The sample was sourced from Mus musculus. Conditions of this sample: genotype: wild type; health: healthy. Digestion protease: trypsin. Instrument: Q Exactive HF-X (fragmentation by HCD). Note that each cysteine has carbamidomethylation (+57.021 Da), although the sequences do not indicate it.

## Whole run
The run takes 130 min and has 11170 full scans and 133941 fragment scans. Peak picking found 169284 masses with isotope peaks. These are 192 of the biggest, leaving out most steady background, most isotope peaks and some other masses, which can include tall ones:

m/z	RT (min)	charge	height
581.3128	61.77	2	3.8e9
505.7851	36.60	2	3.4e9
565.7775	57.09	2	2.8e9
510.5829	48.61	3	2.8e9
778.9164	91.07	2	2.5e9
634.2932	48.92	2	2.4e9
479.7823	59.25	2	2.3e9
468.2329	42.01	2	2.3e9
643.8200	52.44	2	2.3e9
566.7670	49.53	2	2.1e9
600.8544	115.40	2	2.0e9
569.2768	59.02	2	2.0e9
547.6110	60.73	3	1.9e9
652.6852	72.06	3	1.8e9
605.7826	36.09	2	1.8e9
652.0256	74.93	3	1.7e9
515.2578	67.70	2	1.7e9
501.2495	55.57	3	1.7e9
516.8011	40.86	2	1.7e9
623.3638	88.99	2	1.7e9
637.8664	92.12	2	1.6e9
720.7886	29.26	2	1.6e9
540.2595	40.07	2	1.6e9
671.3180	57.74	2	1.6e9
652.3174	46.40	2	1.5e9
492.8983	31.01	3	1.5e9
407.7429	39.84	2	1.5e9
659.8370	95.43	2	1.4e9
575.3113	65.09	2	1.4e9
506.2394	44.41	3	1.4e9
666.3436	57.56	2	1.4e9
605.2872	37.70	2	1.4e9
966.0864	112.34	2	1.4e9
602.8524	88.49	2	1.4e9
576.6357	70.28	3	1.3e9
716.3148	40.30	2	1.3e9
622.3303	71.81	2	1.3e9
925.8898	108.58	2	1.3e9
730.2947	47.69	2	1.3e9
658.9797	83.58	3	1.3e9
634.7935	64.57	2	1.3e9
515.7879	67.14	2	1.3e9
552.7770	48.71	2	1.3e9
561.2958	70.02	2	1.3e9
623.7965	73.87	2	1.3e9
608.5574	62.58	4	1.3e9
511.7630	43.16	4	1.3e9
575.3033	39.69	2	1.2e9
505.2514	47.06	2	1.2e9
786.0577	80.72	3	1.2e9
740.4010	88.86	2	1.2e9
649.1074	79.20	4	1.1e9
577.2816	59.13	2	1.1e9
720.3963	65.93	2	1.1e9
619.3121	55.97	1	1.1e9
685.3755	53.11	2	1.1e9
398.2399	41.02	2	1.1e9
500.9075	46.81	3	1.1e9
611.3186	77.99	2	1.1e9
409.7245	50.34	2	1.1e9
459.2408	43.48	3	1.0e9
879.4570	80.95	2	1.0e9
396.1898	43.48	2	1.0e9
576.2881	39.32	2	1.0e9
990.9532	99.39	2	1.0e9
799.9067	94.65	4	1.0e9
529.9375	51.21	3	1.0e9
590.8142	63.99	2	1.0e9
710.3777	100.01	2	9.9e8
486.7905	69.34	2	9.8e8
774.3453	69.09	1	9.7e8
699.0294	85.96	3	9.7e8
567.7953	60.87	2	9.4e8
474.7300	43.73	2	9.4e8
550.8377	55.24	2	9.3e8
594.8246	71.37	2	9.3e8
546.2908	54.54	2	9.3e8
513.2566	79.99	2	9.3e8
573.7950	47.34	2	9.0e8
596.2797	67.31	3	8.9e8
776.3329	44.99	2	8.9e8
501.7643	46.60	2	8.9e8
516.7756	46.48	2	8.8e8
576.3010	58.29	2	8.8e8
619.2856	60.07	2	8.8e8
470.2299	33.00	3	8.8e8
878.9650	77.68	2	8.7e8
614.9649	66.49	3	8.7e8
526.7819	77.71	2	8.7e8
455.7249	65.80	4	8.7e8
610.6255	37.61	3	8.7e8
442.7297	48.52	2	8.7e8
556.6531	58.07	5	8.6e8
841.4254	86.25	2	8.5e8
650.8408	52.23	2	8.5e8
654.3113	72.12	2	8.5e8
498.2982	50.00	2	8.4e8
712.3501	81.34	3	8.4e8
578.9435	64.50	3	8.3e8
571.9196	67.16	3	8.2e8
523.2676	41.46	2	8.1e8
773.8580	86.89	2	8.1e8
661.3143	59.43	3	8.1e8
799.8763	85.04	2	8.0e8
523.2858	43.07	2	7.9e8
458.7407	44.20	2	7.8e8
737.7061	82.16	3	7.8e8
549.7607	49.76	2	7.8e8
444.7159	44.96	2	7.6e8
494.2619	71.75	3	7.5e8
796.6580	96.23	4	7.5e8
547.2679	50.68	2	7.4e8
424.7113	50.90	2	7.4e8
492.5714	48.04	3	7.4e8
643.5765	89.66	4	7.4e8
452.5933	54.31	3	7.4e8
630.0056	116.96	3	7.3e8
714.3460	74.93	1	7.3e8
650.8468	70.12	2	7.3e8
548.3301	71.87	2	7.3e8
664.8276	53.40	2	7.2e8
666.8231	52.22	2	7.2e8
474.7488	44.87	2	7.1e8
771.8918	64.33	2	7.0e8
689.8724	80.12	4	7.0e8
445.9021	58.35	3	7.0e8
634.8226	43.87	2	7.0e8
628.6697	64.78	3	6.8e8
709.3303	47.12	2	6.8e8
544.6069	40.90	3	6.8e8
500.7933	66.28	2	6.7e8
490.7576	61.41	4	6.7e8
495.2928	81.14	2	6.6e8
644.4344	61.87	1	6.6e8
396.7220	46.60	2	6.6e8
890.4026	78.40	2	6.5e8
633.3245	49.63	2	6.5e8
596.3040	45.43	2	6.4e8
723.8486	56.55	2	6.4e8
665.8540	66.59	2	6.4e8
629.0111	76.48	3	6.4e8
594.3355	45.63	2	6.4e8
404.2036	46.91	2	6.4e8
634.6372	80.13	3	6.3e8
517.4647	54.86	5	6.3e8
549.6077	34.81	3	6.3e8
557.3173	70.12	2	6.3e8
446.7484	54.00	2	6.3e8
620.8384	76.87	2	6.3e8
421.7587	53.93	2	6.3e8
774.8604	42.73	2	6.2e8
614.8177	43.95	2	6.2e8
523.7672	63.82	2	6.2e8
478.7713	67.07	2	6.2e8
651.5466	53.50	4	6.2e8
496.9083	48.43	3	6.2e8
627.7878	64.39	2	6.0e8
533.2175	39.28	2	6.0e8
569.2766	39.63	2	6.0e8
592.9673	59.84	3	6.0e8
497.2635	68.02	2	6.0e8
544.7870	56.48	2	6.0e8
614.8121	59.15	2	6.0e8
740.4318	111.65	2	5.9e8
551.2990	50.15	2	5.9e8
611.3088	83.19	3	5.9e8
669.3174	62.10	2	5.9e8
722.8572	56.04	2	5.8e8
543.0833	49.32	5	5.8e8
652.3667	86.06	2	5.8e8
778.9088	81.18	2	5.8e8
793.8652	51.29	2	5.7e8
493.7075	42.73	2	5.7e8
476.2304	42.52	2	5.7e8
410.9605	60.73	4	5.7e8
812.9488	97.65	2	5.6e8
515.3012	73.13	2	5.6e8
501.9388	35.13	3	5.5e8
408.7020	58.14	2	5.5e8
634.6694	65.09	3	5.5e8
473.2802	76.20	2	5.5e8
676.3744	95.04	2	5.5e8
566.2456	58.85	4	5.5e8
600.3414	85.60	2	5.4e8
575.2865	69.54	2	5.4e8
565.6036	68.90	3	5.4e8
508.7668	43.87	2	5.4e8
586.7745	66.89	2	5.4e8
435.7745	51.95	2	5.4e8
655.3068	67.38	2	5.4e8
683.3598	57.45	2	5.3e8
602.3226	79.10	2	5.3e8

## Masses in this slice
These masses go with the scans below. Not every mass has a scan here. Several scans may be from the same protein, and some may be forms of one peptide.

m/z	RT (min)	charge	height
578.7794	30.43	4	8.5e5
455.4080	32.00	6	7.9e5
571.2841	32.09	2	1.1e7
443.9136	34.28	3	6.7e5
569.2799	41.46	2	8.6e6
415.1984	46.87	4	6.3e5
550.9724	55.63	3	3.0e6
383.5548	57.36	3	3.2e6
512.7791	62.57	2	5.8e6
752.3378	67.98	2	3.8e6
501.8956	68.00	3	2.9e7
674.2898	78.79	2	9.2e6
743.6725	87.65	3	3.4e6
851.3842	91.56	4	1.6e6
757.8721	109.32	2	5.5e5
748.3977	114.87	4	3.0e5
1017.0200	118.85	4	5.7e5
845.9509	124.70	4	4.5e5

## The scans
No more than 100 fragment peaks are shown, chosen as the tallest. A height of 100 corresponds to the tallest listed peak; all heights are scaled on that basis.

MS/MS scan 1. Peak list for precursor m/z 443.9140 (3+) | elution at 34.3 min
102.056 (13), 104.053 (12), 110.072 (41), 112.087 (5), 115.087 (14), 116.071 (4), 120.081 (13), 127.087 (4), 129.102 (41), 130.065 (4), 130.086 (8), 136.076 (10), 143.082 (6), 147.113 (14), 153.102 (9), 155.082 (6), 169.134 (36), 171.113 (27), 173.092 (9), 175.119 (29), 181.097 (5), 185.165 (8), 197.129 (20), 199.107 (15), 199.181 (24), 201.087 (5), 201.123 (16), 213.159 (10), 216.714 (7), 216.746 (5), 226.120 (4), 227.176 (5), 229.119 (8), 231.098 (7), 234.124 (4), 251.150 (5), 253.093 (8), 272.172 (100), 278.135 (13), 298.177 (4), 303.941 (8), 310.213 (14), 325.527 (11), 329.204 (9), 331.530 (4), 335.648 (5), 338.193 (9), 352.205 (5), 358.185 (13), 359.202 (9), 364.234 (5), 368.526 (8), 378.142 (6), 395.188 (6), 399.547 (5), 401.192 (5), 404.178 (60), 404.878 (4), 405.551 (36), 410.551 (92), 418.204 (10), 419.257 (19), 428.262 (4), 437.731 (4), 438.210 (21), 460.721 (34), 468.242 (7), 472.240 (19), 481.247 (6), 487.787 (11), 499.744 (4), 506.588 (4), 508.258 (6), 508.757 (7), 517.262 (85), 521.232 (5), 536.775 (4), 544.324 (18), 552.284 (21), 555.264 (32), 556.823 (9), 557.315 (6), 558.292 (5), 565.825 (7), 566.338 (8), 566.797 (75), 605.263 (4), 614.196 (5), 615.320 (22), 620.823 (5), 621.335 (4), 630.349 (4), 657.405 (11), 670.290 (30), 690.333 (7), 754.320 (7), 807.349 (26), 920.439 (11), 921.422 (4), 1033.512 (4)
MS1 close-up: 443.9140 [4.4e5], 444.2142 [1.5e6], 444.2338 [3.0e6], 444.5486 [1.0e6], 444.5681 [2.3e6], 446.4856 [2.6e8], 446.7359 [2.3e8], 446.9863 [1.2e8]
Best match: IIPSTKEETPSK
Confidence: 90%
Interpreted peaks:
mz,ion
129.102,y1-H2O
199.181,a2
552.284,y10²⁺
147.113,y1
102.056,imm. E
130.086,y1-NH3
368.526,y10³⁺
690.333,y6
227.176,b2
Another precursor seems to contribute: TPVLLHDHNER (3+, m/z 444.23): y1 175.119, b2 199.107, b3 298.177, y3 418.204, y4 555.264, y5 670.290, y6 807.349, y7 920.439, y8 1033.512

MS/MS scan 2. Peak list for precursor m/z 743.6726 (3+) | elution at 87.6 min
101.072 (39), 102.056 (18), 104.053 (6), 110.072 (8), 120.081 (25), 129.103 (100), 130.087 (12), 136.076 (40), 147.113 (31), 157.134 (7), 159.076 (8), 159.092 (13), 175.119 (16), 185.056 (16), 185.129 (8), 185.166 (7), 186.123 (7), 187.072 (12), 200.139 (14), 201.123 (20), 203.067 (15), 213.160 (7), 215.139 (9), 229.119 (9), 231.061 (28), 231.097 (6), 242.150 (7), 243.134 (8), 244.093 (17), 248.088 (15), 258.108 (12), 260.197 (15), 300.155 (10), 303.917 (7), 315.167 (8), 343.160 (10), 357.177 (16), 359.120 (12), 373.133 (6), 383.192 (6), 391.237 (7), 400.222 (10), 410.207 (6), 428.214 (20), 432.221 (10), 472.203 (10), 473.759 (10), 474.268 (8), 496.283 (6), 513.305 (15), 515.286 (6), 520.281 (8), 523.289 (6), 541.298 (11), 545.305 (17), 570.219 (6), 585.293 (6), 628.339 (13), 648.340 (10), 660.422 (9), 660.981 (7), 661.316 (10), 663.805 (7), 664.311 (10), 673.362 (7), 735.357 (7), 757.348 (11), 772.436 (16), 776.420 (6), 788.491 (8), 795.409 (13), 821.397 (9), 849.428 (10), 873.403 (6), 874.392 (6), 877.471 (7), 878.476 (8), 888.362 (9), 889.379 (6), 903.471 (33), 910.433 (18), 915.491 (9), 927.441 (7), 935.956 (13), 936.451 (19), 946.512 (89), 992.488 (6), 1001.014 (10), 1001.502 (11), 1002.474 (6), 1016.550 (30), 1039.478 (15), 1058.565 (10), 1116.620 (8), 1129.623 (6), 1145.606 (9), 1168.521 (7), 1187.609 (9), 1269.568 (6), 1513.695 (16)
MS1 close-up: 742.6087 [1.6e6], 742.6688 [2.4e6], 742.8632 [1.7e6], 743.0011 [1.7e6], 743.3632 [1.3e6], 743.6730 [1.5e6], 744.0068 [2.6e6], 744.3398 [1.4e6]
Best match: DDQGTAKPFTEEDFQEMIK
Confidence: 99%
Interpreted peaks:
mz,ion
129.103,y1-H2O
101.072,imm. Q
147.113,y1
231.061,b2
120.081,imm. F
936.451,y16²⁺ 13C
910.433,y7
102.056,imm. E
1513.695,y12
203.067,a2
1039.478,y8
260.197,y2
935.956,y16²⁺
795.409,y6
130.087,y1-NH3
359.120,b3
757.348,y12²⁺
648.340,y5
821.397,y13²⁺
520.281,y4
927.441,y16-NH3²⁺
391.237,y3
1168.521,y9
104.053,imm. M
570.219,b6-H2O
1269.568,y10
Another precursor seems to contribute: VDQEIMNIIQER (2+, m/z 744.38): y1 175.119, b3 343.160, y3 432.221, b4 472.203, y4 545.305, b5 585.293, y6 772.436, y7 903.471, y9 1145.606

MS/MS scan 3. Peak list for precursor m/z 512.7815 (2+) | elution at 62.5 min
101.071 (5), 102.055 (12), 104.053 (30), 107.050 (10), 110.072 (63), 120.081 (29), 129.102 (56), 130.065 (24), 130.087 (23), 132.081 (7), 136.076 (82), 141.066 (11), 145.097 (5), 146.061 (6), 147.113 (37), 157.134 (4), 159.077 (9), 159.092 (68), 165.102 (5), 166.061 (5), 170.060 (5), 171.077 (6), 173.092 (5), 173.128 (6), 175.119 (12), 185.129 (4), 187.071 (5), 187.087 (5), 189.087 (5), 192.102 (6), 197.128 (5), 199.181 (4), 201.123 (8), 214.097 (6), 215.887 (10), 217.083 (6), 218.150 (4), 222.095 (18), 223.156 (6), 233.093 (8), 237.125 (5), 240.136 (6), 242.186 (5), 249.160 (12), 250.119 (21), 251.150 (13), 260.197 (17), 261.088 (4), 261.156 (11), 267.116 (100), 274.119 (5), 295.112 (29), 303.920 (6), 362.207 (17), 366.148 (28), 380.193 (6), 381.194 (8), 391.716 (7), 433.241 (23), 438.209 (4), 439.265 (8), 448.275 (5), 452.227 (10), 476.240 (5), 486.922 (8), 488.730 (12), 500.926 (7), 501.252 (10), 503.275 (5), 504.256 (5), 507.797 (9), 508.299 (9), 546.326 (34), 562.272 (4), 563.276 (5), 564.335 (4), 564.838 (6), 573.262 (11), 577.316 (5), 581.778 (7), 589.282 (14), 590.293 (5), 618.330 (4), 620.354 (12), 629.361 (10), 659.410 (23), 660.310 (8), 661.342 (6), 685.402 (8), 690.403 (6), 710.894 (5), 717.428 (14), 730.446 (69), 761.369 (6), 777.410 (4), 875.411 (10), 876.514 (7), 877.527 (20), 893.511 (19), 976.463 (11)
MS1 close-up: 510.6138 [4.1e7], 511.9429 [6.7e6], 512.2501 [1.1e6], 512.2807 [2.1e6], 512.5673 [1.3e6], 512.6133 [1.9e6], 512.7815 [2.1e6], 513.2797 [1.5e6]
Best match: M[+15.9949]FAIATINK
Confidence: 98%
Interpreted peaks:
mz,ion
267.116,a2
730.446,y7
129.102,y1-H2O
147.113,y1
546.326,y5
104.053,imm. M
120.081,imm. F
295.112,b2
366.148,b3
130.087,y1-NH3
659.410,y6
261.156,y2
439.265,y8²⁺
Another precursor seems to contribute: ADWWTNTAHYNR (3+, m/z 512.23): y1 175.119, b2 187.071, y3 452.227, y4 589.282, y6 761.369, y7 875.411, y8 976.463

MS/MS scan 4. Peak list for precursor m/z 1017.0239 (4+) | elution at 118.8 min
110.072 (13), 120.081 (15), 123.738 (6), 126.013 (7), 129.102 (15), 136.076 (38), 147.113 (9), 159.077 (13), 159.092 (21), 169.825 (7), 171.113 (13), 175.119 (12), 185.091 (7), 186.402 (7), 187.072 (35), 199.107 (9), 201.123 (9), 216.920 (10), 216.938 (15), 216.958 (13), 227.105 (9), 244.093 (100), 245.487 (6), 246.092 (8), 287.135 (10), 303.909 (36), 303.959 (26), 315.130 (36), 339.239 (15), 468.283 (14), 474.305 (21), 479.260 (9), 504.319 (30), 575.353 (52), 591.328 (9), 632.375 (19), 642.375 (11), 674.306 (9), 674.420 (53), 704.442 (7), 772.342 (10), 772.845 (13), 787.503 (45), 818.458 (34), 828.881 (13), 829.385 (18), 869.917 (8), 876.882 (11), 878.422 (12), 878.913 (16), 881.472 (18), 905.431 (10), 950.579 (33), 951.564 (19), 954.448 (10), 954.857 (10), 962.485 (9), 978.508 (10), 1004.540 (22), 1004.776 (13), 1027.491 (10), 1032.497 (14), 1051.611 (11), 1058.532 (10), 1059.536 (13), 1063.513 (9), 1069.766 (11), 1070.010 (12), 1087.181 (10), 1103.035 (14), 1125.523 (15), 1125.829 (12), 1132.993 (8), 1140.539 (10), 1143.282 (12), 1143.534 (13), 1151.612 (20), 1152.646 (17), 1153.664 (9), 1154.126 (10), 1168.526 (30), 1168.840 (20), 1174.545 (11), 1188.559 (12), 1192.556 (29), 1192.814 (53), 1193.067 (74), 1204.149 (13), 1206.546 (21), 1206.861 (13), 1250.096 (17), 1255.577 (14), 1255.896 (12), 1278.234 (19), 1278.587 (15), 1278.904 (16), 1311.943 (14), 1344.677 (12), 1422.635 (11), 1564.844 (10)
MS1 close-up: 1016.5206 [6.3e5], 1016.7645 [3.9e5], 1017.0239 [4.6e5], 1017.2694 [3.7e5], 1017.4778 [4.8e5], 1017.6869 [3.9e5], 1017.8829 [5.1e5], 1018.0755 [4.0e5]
Best match: unassigned

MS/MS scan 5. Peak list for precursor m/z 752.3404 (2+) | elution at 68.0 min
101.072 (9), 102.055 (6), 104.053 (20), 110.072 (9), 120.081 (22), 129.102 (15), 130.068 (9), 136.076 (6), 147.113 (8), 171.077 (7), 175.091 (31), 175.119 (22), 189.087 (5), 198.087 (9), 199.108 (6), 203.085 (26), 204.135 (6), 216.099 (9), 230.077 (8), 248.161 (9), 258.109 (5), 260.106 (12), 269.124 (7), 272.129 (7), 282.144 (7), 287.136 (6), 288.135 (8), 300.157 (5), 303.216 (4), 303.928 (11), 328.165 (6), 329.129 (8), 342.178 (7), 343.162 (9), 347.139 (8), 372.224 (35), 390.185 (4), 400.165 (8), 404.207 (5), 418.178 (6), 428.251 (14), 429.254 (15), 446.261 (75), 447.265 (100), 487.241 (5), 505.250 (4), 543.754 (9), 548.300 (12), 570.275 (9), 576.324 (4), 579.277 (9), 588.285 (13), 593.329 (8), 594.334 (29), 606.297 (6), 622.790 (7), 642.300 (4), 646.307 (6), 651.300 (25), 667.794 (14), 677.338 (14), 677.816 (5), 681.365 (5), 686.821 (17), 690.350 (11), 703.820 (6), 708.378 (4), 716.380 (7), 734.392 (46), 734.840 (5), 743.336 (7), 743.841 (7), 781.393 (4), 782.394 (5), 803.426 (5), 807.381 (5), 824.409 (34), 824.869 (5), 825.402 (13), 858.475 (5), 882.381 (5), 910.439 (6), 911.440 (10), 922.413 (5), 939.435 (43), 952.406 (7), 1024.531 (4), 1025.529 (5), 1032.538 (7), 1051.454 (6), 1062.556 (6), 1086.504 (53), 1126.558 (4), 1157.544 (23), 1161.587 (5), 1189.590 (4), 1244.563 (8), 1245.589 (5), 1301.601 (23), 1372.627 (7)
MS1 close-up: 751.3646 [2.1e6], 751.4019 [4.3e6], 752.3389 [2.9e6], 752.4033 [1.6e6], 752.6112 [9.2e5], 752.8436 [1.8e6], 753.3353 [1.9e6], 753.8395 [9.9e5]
Best match: MAGSAFDFENMKR
Confidence: 99%
Interpreted peaks:
mz,ion
1086.504,y8
939.435,y7
824.409,y6
175.091,a2
203.085,b2
651.300,y11²⁺
1301.601,y11
1157.544,y9
175.119,y1
120.081,imm. F
104.053,imm. M
686.821,y12²⁺
677.338,y5
260.106,b3
548.300,y4
579.277,y9²⁺
570.275,y9-H2O²⁺
198.087,internal AGS-H2O
543.754,y8²⁺
216.099,internal AGS
400.165,b5-H2O
329.129,b4-H2O
347.139,b4
1244.563,y10
743.841,parent-H2O²⁺ 13C
743.336,parent-H2O²⁺
1372.627,y12
622.790,y10²⁺
102.055,imm. E
287.136,internal AGSA
418.178,b5
922.413,y7-NH3
807.381,y6-NH3
677.816,y12-H2O²⁺
303.216,y2
642.300,y11-H2O²⁺

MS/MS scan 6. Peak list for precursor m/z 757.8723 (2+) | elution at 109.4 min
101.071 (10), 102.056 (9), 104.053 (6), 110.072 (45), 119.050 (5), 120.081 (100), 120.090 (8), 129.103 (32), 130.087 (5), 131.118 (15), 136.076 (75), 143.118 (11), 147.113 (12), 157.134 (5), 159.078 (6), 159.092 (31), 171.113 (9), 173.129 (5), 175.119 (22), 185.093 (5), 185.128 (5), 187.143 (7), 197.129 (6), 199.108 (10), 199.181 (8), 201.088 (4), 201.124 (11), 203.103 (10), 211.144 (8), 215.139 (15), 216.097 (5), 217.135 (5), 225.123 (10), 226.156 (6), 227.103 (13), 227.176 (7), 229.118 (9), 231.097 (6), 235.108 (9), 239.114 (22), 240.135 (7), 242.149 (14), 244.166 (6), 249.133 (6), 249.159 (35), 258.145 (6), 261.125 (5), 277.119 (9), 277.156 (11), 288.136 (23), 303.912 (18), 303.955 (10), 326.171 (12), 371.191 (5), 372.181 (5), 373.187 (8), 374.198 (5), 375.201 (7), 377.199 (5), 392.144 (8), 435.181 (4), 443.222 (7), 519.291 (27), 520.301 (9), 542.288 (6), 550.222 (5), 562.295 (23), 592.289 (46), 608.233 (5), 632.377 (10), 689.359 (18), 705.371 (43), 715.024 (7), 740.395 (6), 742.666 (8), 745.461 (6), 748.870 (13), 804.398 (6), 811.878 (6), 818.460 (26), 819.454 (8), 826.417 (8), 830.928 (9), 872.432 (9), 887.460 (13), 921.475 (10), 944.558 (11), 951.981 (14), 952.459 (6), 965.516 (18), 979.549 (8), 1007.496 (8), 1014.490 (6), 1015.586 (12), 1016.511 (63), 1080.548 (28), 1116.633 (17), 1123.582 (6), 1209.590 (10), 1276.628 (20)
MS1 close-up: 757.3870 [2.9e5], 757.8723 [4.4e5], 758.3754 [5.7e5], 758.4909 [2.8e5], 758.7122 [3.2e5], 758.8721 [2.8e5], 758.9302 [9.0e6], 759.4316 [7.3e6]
Best match: ASFEDFIISQMAR
Confidence: 99%
Interpreted peaks:
mz,ion
120.081,imm. F
592.289,y5
705.371,y6
1080.548,y9
818.460,y7
288.136,b3-H2O
175.119,y1
965.516,y8
748.870,parent-H2O²⁺
1209.590,y10
101.071,imm. Q
102.056,imm. E
392.144,internal FED
159.078,b2
104.053,imm. M
377.199,y3
550.222,b5
435.181,b4

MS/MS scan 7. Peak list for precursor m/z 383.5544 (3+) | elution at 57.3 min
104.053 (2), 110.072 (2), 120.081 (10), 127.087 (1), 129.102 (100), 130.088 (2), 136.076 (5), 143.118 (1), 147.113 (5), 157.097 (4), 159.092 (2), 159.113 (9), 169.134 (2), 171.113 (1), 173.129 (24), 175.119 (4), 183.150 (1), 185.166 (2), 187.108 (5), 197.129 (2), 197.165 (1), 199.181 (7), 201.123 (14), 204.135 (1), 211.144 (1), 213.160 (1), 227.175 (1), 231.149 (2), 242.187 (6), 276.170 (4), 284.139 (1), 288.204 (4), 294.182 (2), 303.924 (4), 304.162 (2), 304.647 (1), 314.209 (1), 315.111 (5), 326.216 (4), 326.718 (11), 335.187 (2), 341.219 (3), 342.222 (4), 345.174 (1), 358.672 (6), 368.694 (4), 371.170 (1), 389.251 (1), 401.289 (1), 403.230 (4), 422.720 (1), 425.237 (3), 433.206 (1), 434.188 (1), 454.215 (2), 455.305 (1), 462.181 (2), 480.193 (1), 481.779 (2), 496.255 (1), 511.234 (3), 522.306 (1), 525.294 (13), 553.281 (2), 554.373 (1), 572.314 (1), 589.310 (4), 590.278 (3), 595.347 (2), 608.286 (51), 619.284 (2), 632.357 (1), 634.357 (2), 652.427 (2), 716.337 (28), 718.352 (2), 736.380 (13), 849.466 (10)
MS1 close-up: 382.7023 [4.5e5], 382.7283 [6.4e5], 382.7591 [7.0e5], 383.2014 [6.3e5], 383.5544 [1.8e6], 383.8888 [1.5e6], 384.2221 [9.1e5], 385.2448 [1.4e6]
Best match: VSIIKPGCFK
Confidence: 99%
Interpreted peaks:
mz,ion
129.102,y1-H2O
608.286,y5
736.380,y6
525.294,y9²⁺
120.081,imm. F
849.466,y7
159.113,a2
187.108,b2
147.113,y1
315.111,internal PGC
368.694,y6²⁺
276.170,y2-H2O
511.234,y4
425.237,y7²⁺
130.088,y1-NH3
462.181,internal PGCF
481.779,y8²⁺
454.215,y3
294.182,y2
314.209,internal SII
304.647,y5²⁺

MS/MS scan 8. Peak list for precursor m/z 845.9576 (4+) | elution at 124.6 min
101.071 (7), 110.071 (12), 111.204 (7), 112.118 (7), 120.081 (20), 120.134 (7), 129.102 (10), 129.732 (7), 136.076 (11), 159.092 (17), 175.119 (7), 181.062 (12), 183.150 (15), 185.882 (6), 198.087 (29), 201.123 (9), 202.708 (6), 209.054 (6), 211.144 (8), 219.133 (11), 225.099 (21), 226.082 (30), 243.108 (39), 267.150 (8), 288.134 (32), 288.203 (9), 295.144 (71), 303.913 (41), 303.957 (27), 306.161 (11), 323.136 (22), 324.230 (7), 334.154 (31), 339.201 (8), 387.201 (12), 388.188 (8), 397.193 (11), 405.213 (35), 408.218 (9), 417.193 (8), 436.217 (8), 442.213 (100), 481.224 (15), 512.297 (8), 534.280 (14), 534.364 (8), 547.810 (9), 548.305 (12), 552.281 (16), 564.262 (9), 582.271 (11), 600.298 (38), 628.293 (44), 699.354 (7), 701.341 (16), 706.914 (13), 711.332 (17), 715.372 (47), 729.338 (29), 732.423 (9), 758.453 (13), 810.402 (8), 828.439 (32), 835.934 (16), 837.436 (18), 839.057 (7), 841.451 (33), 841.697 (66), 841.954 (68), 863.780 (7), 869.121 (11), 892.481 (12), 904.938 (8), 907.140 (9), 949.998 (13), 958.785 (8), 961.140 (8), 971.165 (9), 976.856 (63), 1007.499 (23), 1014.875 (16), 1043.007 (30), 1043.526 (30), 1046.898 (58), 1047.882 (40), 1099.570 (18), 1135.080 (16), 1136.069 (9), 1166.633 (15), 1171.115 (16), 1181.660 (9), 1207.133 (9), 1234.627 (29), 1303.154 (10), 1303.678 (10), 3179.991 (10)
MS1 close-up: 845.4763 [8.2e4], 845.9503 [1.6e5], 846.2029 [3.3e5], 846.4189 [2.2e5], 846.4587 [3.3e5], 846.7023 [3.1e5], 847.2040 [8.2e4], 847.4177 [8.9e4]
Best match: QNPLPILHGAAALADDLTEELQNKLPNSEIR
Confidence: 90%
Interpreted peaks:
mz,ion
841.954,parent-NH3⁴⁺ 13C
841.697,parent-NH3⁴⁺
976.856,y27³⁺
1046.898,y29³⁺
715.372,y6
243.108,b2
841.451,parent-H2O⁴⁺
1043.007,y18²⁺
226.082,b2-NH3
1234.627,y23²⁺
1007.499,y17²⁺
323.136,b3-NH3
225.099,b2-H2O
1099.570,y19²⁺
835.934,y14²⁺
1135.080,y20²⁺
1166.633,b12-NH3
758.453,b7-H2O
949.998,y16²⁺
548.305,b11-NH3²⁺
892.481,y15²⁺
110.071,imm. H
869.121,y24³⁺
1303.154,y24²⁺
547.810,b11-H2O²⁺
288.203,y2
436.217,b4-NH3
512.297,b10-H2O²⁺
534.364,internal PLPIL
175.119,y1
101.071,a1
324.230,internal LPI

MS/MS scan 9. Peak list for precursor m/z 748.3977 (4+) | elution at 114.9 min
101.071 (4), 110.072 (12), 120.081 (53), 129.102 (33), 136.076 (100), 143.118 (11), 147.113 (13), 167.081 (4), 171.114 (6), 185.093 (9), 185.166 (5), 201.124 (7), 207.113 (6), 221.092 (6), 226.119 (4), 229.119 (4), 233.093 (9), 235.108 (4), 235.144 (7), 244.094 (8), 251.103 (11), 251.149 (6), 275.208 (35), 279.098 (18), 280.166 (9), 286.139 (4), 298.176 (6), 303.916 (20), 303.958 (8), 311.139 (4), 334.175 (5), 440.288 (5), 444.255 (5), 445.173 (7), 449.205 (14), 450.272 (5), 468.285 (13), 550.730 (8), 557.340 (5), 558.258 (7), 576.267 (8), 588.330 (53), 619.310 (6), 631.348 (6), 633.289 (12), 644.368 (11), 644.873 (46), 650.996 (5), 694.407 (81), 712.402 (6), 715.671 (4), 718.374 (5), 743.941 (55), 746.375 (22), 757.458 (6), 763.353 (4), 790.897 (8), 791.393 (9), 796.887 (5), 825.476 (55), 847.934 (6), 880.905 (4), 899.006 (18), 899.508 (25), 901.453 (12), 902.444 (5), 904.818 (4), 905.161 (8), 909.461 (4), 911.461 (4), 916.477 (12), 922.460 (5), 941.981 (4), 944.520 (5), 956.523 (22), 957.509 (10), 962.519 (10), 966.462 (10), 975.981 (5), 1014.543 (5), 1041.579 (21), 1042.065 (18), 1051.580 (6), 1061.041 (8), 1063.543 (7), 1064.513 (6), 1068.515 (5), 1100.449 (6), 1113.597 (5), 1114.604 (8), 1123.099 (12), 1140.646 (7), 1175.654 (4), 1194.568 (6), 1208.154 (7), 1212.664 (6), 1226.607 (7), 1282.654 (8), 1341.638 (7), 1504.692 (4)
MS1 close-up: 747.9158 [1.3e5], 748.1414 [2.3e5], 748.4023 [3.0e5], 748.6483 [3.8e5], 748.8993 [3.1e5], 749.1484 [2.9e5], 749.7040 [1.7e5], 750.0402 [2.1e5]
Best match: YDPSIGIYGLDFYVVLGRPGFSIADKK
Confidence: 99%
Interpreted peaks:
mz,ion
136.076,imm. Y
694.407,y13²⁺
825.476,y15²⁺
743.941,y14²⁺
588.330,y11²⁺
120.081,imm. F
644.873,y12²⁺
275.208,y2
129.102,y1-H2O
899.508,y16²⁺ 13C
956.523,y17²⁺
746.375,b7
1041.579,y19²⁺
279.098,b2
899.006,y16²⁺
449.205,internal YGLD
468.285,internal PSIGI
147.113,y1
633.289,b6
1123.099,y20²⁺
143.118,internal IG-CO
251.103,a2
644.368,y6-NH3
966.462,b9
280.166,internal PSI-H2O
185.093,internal PS
576.267,b5
1114.604,y20-NH3²⁺
1063.543,b19²⁺
201.124,internal SI
558.258,b5-H2O
445.173,b4-H2O
1341.638,b12
1208.154,y22²⁺
171.114,internal IG
1194.568,b11
298.176,internal PSI
221.092,internal YG
631.348,internal PSIGIY
207.113,internal FS-CO
334.175,internal GIY
944.520,y9-H2O
718.374,a7
1175.654,y11
235.108,internal FS
167.081,internal PS-H2O
286.139,internal GLD
1504.692,b13
311.139,internal FY
229.119,internal LD

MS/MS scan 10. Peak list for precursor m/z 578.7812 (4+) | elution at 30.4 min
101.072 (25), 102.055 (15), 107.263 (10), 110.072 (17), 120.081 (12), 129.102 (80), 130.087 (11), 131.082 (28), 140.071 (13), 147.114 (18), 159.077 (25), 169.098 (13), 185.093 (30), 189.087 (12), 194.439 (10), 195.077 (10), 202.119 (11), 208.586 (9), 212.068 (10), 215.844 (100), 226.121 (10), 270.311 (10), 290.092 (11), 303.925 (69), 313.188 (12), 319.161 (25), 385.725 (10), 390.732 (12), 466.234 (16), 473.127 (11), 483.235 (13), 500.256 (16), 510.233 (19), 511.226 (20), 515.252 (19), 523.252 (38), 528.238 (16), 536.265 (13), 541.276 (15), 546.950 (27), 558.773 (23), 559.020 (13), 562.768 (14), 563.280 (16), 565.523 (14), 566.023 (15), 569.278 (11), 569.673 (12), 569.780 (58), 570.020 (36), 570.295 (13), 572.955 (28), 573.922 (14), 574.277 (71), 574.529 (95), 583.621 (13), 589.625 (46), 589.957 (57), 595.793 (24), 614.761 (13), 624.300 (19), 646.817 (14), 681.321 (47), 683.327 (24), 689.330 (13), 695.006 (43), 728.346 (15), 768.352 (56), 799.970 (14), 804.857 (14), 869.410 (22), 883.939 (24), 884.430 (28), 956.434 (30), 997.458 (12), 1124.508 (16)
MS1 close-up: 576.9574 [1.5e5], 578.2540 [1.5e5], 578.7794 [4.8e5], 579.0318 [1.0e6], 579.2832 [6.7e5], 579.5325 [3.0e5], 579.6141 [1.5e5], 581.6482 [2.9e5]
Best match: QTGTGTPSKSDKPASTSGTGFGDK
Confidence: 99%
Interpreted peaks:
mz,ion
574.529,parent-NH3⁴⁺
129.102,y1-H2O
574.277,parent-H2O⁴⁺
589.957,y18³⁺ 13C
768.352,y8
681.321,y7
589.625,y18³⁺
695.006,y22³⁺
523.252,y5
956.434,y10
319.161,y3
101.072,a1
883.939,y18²⁺
869.410,y9
624.300,y6
147.114,y1
1124.508,y12
466.234,y4
528.238,b6-H2O
562.768,y12²⁺
120.081,imm. F
313.188,internal PSK
130.087,y1-NH3
202.119,a2

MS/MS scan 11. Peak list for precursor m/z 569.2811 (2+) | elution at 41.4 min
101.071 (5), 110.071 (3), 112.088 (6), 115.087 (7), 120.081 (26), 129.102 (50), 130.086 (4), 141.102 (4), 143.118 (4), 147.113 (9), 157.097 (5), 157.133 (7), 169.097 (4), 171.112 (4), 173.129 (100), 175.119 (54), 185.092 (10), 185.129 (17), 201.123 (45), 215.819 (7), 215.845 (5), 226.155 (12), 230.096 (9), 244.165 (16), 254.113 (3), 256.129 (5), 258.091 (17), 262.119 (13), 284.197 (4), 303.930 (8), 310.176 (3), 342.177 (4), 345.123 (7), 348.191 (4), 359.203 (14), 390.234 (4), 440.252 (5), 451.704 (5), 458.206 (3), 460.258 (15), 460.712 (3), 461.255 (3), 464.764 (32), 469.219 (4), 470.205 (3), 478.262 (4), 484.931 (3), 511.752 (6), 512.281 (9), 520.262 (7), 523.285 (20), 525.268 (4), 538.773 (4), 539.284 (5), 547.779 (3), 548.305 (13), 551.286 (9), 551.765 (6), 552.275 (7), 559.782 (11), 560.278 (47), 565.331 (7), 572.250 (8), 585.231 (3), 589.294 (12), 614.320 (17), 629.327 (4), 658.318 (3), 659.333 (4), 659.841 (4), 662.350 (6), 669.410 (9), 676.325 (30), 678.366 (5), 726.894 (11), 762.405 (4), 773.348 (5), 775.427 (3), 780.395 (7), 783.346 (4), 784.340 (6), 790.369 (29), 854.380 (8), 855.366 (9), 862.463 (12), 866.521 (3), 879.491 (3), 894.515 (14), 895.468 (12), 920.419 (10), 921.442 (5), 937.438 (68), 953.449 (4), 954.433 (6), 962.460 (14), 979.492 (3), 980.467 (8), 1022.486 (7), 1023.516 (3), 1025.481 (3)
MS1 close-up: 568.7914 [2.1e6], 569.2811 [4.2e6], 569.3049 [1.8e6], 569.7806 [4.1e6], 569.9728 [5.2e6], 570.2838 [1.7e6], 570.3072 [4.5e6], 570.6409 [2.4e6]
Best match: TVFNSETPSR
Confidence: 99%
Interpreted peaks:
mz,ion
173.129,a2
937.438,y8
175.119,y1
560.278,parent-H2O²⁺
201.123,b2
676.325,y6
790.369,y7
120.081,imm. F
359.203,y3
262.119,internal FN
589.294,y5
185.092,internal PS
920.419,y8-NH3
112.088,imm. R-NH3
773.348,y7-NH3
157.097,internal PS-CO
469.219,y8²⁺
342.177,y3-NH3
348.191,b3
658.318,y6-H2O
460.712,y8-NH3²⁺

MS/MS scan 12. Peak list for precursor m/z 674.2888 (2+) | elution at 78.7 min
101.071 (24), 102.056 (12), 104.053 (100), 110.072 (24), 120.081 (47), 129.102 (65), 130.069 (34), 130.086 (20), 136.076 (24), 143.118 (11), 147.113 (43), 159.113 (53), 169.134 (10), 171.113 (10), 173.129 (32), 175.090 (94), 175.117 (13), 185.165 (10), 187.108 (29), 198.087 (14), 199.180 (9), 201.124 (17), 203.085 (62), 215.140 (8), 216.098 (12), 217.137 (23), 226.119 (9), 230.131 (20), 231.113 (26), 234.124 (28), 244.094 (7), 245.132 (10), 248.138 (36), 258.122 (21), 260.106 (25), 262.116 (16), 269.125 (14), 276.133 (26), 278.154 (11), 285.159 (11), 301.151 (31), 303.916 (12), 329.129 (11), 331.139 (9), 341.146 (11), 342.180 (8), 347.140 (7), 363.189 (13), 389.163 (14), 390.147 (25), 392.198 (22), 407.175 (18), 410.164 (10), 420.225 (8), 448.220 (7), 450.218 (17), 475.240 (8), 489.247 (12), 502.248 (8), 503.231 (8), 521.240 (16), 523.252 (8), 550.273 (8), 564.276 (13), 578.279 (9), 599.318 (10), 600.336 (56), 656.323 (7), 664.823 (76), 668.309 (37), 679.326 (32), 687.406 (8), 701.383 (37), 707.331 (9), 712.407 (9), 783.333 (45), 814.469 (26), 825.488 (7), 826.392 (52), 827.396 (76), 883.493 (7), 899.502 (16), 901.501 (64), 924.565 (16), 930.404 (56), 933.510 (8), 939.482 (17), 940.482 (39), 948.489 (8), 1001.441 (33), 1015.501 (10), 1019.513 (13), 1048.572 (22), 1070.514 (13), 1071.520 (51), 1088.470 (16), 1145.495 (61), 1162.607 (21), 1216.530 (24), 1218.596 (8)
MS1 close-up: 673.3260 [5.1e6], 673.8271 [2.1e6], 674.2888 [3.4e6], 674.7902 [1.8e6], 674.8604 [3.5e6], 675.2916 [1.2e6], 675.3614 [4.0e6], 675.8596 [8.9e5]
Against scan 5, this peptide measures about 156.10 Da lighter. The peaks in common include that scan's b2, b3 and b4. Moved by the same mass: scan 5's y2 to 147.113 (y1 here), y4 to 392.198 (y3 here), y5 to 521.240 (y4 here), y6 to 668.309 (y5 here), y7 to 783.333 (y6 here).
Best match: MAGSAFDFENMK
Confidence: 99%
Interpreted peaks:
mz,ion
104.053,imm. M
175.090,a2
129.102,y1-H2O
203.085,b2
1145.495,y10
930.404,y7
120.081,imm. F
783.333,y6
147.113,y1
668.309,y5
1001.441,y8
260.106,b3
1216.530,y11
392.198,y3
130.086,y1-NH3
1088.470,y9
521.240,y4
198.087,internal AGS-H2O
102.056,imm. E
216.098,internal AGS
278.154,y2
329.129,b4-H2O
503.231,y4-H2O
347.140,b4
Another precursor seems to contribute: QFMIFTQSSEK (2+, m/z 673.33): b2 276.133, y3 363.189, b3 407.175, y4 450.218, y5 578.279, y6 679.326, y7 826.392, y8 939.482, y9 1070.514

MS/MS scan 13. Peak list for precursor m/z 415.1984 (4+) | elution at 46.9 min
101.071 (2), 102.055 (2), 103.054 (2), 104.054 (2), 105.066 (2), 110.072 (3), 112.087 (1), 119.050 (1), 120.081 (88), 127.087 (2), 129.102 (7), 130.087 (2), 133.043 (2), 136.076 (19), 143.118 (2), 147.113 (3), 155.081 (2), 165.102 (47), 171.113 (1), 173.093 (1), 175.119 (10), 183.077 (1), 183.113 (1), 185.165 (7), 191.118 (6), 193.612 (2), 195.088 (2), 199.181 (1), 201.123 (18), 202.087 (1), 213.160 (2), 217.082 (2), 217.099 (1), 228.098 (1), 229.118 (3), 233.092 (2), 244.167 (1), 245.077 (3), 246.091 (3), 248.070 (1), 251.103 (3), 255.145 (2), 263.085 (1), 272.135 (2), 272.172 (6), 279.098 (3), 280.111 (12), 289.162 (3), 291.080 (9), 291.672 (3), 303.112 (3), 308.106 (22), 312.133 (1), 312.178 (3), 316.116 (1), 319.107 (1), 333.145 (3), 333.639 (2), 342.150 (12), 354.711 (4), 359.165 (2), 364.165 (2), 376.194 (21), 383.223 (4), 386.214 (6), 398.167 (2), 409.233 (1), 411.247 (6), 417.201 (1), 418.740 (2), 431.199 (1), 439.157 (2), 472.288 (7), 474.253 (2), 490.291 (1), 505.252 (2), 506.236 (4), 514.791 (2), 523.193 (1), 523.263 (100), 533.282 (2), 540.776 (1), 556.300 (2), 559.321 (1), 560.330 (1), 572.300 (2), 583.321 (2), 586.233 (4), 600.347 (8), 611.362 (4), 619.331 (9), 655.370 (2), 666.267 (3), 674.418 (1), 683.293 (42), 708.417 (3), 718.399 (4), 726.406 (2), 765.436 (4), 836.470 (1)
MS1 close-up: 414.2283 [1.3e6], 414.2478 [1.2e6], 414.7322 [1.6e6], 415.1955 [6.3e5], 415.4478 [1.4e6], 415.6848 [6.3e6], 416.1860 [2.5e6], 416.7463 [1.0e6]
Best match: GHYNNVSCAVFHPR
Confidence: 99%
Interpreted peaks:
mz,ion
120.081,imm. F
136.076,imm. Y
175.119,y1
272.172,y2
586.233,b5
110.072,imm. H
726.406,y6
556.300,y4
133.043,imm. C(cam)
655.370,y5
255.145,y2-NH3
195.088,b2
112.087,imm. R-NH3
409.233,y3
319.107,internal SCA

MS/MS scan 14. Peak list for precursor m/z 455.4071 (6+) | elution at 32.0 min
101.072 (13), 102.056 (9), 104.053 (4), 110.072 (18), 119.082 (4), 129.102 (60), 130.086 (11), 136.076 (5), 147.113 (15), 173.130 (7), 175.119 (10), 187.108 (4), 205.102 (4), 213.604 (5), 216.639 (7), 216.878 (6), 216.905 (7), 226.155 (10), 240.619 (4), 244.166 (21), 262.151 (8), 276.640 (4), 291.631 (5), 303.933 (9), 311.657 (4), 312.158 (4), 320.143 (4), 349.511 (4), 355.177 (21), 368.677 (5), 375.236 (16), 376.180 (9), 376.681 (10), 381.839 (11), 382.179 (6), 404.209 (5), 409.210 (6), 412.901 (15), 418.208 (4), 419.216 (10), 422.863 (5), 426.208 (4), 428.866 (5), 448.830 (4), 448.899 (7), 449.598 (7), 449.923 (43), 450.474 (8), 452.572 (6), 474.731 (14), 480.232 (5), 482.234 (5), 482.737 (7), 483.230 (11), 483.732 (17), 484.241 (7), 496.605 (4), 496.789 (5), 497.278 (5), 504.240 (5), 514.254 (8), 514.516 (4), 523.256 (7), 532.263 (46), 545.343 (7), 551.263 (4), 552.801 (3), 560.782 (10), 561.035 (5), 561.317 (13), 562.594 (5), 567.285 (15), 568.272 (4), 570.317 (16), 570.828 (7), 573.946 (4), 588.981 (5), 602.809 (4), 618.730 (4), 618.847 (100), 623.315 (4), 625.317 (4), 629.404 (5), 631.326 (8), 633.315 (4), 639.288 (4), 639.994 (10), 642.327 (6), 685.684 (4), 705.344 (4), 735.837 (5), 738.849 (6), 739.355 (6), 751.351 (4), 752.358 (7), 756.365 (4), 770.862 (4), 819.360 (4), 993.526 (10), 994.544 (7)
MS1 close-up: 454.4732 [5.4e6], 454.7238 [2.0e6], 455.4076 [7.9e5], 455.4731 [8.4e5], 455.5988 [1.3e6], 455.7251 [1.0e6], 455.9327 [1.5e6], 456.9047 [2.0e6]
Best match: RCHQGPVKPYQQGRPQHQGILSR
Confidence: 90%
Interpreted peaks:
mz,ion
110.072,imm. H
375.236,y3
101.072,imm. Q
175.119,y1
639.994,b16³⁺
262.151,y2
545.343,y5
452.572,parent-NH3⁶⁺
136.076,imm. Y
588.981,y15³⁺
291.631,b4²⁺
685.684,b17³⁺
418.208,b7²⁺
426.208,a3
320.143,b5²⁺

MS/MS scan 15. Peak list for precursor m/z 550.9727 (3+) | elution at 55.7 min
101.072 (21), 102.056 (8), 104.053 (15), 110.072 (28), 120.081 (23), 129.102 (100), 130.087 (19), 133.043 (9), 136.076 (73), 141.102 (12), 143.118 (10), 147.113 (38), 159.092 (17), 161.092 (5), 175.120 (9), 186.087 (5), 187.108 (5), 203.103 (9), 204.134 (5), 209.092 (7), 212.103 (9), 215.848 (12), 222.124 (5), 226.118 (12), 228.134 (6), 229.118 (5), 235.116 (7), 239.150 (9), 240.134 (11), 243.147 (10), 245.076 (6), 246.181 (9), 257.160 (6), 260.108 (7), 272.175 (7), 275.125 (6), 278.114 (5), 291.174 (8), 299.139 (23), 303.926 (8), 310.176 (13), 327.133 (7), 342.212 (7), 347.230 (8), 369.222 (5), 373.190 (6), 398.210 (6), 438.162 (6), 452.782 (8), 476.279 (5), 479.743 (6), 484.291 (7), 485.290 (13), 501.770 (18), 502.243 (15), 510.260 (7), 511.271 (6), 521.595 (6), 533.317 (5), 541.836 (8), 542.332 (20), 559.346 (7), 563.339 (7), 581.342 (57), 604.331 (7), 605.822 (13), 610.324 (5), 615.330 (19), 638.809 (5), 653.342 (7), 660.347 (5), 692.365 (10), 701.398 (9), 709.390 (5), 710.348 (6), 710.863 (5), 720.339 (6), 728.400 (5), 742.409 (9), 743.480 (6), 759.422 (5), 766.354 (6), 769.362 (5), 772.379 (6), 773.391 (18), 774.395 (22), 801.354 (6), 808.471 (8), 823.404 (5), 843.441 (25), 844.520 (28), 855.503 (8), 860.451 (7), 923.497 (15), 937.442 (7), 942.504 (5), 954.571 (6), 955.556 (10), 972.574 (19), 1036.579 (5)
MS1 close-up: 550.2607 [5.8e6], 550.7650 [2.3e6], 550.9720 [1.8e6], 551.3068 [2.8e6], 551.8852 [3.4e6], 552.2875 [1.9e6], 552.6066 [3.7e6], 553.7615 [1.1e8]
Best match: NKVCLLDVQPHTVK
Confidence: 99%
Interpreted peaks:
mz,ion
129.102,y1-H2O
581.342,y5
147.113,y1
110.072,imm. H
843.441,b7
101.072,imm. Q
615.330,b5
130.087,y1-NH3
923.497,y8
502.243,b4
226.118,b2-NH3
243.147,b2
133.043,imm. C(cam)
246.181,y2
347.230,y3
808.471,y7
291.174,y5²⁺
342.212,b3
484.291,y4
373.190,internal VCL
942.504,b8
1036.579,y9
Another precursor seems to contribute: KQTALAELVK (2+, m/z 550.84): b2 257.160, b5 542.332, y5 559.346, b7 742.409, y8 844.520, y9 972.574

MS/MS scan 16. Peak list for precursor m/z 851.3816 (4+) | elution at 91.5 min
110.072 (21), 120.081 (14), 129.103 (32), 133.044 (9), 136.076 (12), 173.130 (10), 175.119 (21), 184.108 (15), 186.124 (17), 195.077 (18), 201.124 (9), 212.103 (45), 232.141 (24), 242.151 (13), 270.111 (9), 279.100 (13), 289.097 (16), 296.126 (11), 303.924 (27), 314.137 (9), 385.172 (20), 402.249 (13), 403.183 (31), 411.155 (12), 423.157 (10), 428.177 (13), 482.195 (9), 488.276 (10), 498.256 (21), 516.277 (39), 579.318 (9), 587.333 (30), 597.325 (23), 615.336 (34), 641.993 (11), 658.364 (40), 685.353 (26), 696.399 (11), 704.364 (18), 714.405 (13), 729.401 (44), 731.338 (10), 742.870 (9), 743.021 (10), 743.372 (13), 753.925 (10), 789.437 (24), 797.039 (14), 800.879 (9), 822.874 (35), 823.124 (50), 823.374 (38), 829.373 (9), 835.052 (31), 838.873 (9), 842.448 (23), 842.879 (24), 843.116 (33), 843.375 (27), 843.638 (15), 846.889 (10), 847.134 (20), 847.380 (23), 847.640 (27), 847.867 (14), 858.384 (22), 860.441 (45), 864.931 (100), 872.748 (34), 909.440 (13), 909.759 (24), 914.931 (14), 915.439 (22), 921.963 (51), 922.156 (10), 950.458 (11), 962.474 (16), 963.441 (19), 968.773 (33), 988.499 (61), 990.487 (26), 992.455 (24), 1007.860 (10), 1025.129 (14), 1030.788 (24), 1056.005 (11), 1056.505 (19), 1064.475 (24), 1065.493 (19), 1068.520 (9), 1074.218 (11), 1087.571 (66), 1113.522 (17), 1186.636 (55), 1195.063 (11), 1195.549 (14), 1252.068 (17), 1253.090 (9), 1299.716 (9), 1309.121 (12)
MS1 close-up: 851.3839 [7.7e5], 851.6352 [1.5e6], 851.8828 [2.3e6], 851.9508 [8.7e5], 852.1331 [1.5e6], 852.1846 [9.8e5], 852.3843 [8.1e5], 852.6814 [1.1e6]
Best match: NPTDACQLNYDMHNPFDICAASYRPIYR
Confidence: 99%
Interpreted peaks:
mz,ion
864.931,y14²⁺
921.963,y15²⁺
823.124,y27⁴⁺ 13C
212.103,b2
823.374,y27⁴⁺ 13C2
822.874,y27⁴⁺
872.748,y21³⁺
968.773,y23³⁺
835.052,y20³⁺
685.353,y11²⁺
990.487,y16²⁺
992.455,y24³⁺
1064.475,y26³⁺
1030.788,y25³⁺
847.380,parent-NH3⁴⁺ 13C
915.439,y22³⁺
110.072,imm. H
175.119,y1
847.134,parent-NH3⁴⁺
385.172,internal PTDA
1056.505,y17²⁺ 13C
195.077,b2-NH3
1252.068,y20²⁺
1113.522,y18²⁺
184.108,a2
120.081,imm. F
797.039,y19³⁺
428.177,b4
743.372,y12²⁺ 13C
136.076,imm. Y
411.155,b4-NH3
1056.005,y17²⁺
296.126,b3-NH3
1195.063,y19²⁺
846.889,parent-H2O⁴⁺
482.195,b5-NH3
133.044,imm. C(cam)
314.137,internal PTD
742.870,y12²⁺
Another precursor seems to contribute: TATEIVVQMAAANGIGR (2+, m/z 851.45): y2 232.141, y4 402.249, b4 403.183, b6 615.336, y7 658.364, b7 714.405, y8 729.401, y9 860.441, y10 988.499, y11 1087.571, y12 1186.636, y13 1299.716

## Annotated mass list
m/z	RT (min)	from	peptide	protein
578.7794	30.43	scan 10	QTGTGTPSKSDKPASTSGTGFGDK	Nup153
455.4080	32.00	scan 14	RCHQGPVKPYQQGRPQHQGILSR	Nup153
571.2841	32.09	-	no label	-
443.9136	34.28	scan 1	IIPSTKEETPSK	Mpp7
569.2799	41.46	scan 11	TVFNSETPSR	Tom1
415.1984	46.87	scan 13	GHYNNVSCAVFHPR	Copa
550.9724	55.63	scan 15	NKVCLLDVQPHTVK	Mpp7
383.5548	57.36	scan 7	VSIIKPGCFK	Hsd11b2
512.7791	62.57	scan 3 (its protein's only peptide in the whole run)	M[+15.9949]FAIATINK	Has2 (rests on one peptide)
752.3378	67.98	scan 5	MAGSAFDFENMKR	Gdi1
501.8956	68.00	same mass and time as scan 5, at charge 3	MAGSAFDFENMKR	Gdi1
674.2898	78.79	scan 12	MAGSAFDFENMK	Gdi1
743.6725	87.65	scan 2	DDQGTAKPFTEEDFQEMIK	Mpp7
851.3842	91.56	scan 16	NPTDACQLNYDMHNPFDICAASYRPIYR	Copa
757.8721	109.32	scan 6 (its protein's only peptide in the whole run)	ASFEDFIISQMAR	Prorp (rests on one peptide)
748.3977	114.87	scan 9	YDPSIGIYGLDFYVVLGRPGFSIADKK	Rpl11
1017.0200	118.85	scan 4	no label	-
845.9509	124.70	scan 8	QNPLPILHGAAALADDLTEELQNKLPNSEIR	Mpp7

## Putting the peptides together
- Scans 1, 2, 8 and 15: 4 peptides of MAGUK p55 subfamily member 7 (Mpp7, Q8BVD5). These scans cover residues 63-93, 216-227, 459-472 and 508-526 of its 576 residues.
- Scans 5 and 12: 2 peptides of Rab GDP dissociation inhibitor alpha (Gdi1, P50396). These scans cover residues 424-436 of its 447 residues.
- Scans 10 and 14: 2 peptides of Nuclear pore complex protein Nup153 (Nup153, E9Q3G8). These scans cover residues 21-43 and 690-713 of its 1462 residues.
- Scans 13 and 16: 2 peptides of Coatomer subunit alpha (Copa, Q8CIE6). These scans cover residues 247-260 and 1151-1178 of its 1224 residues.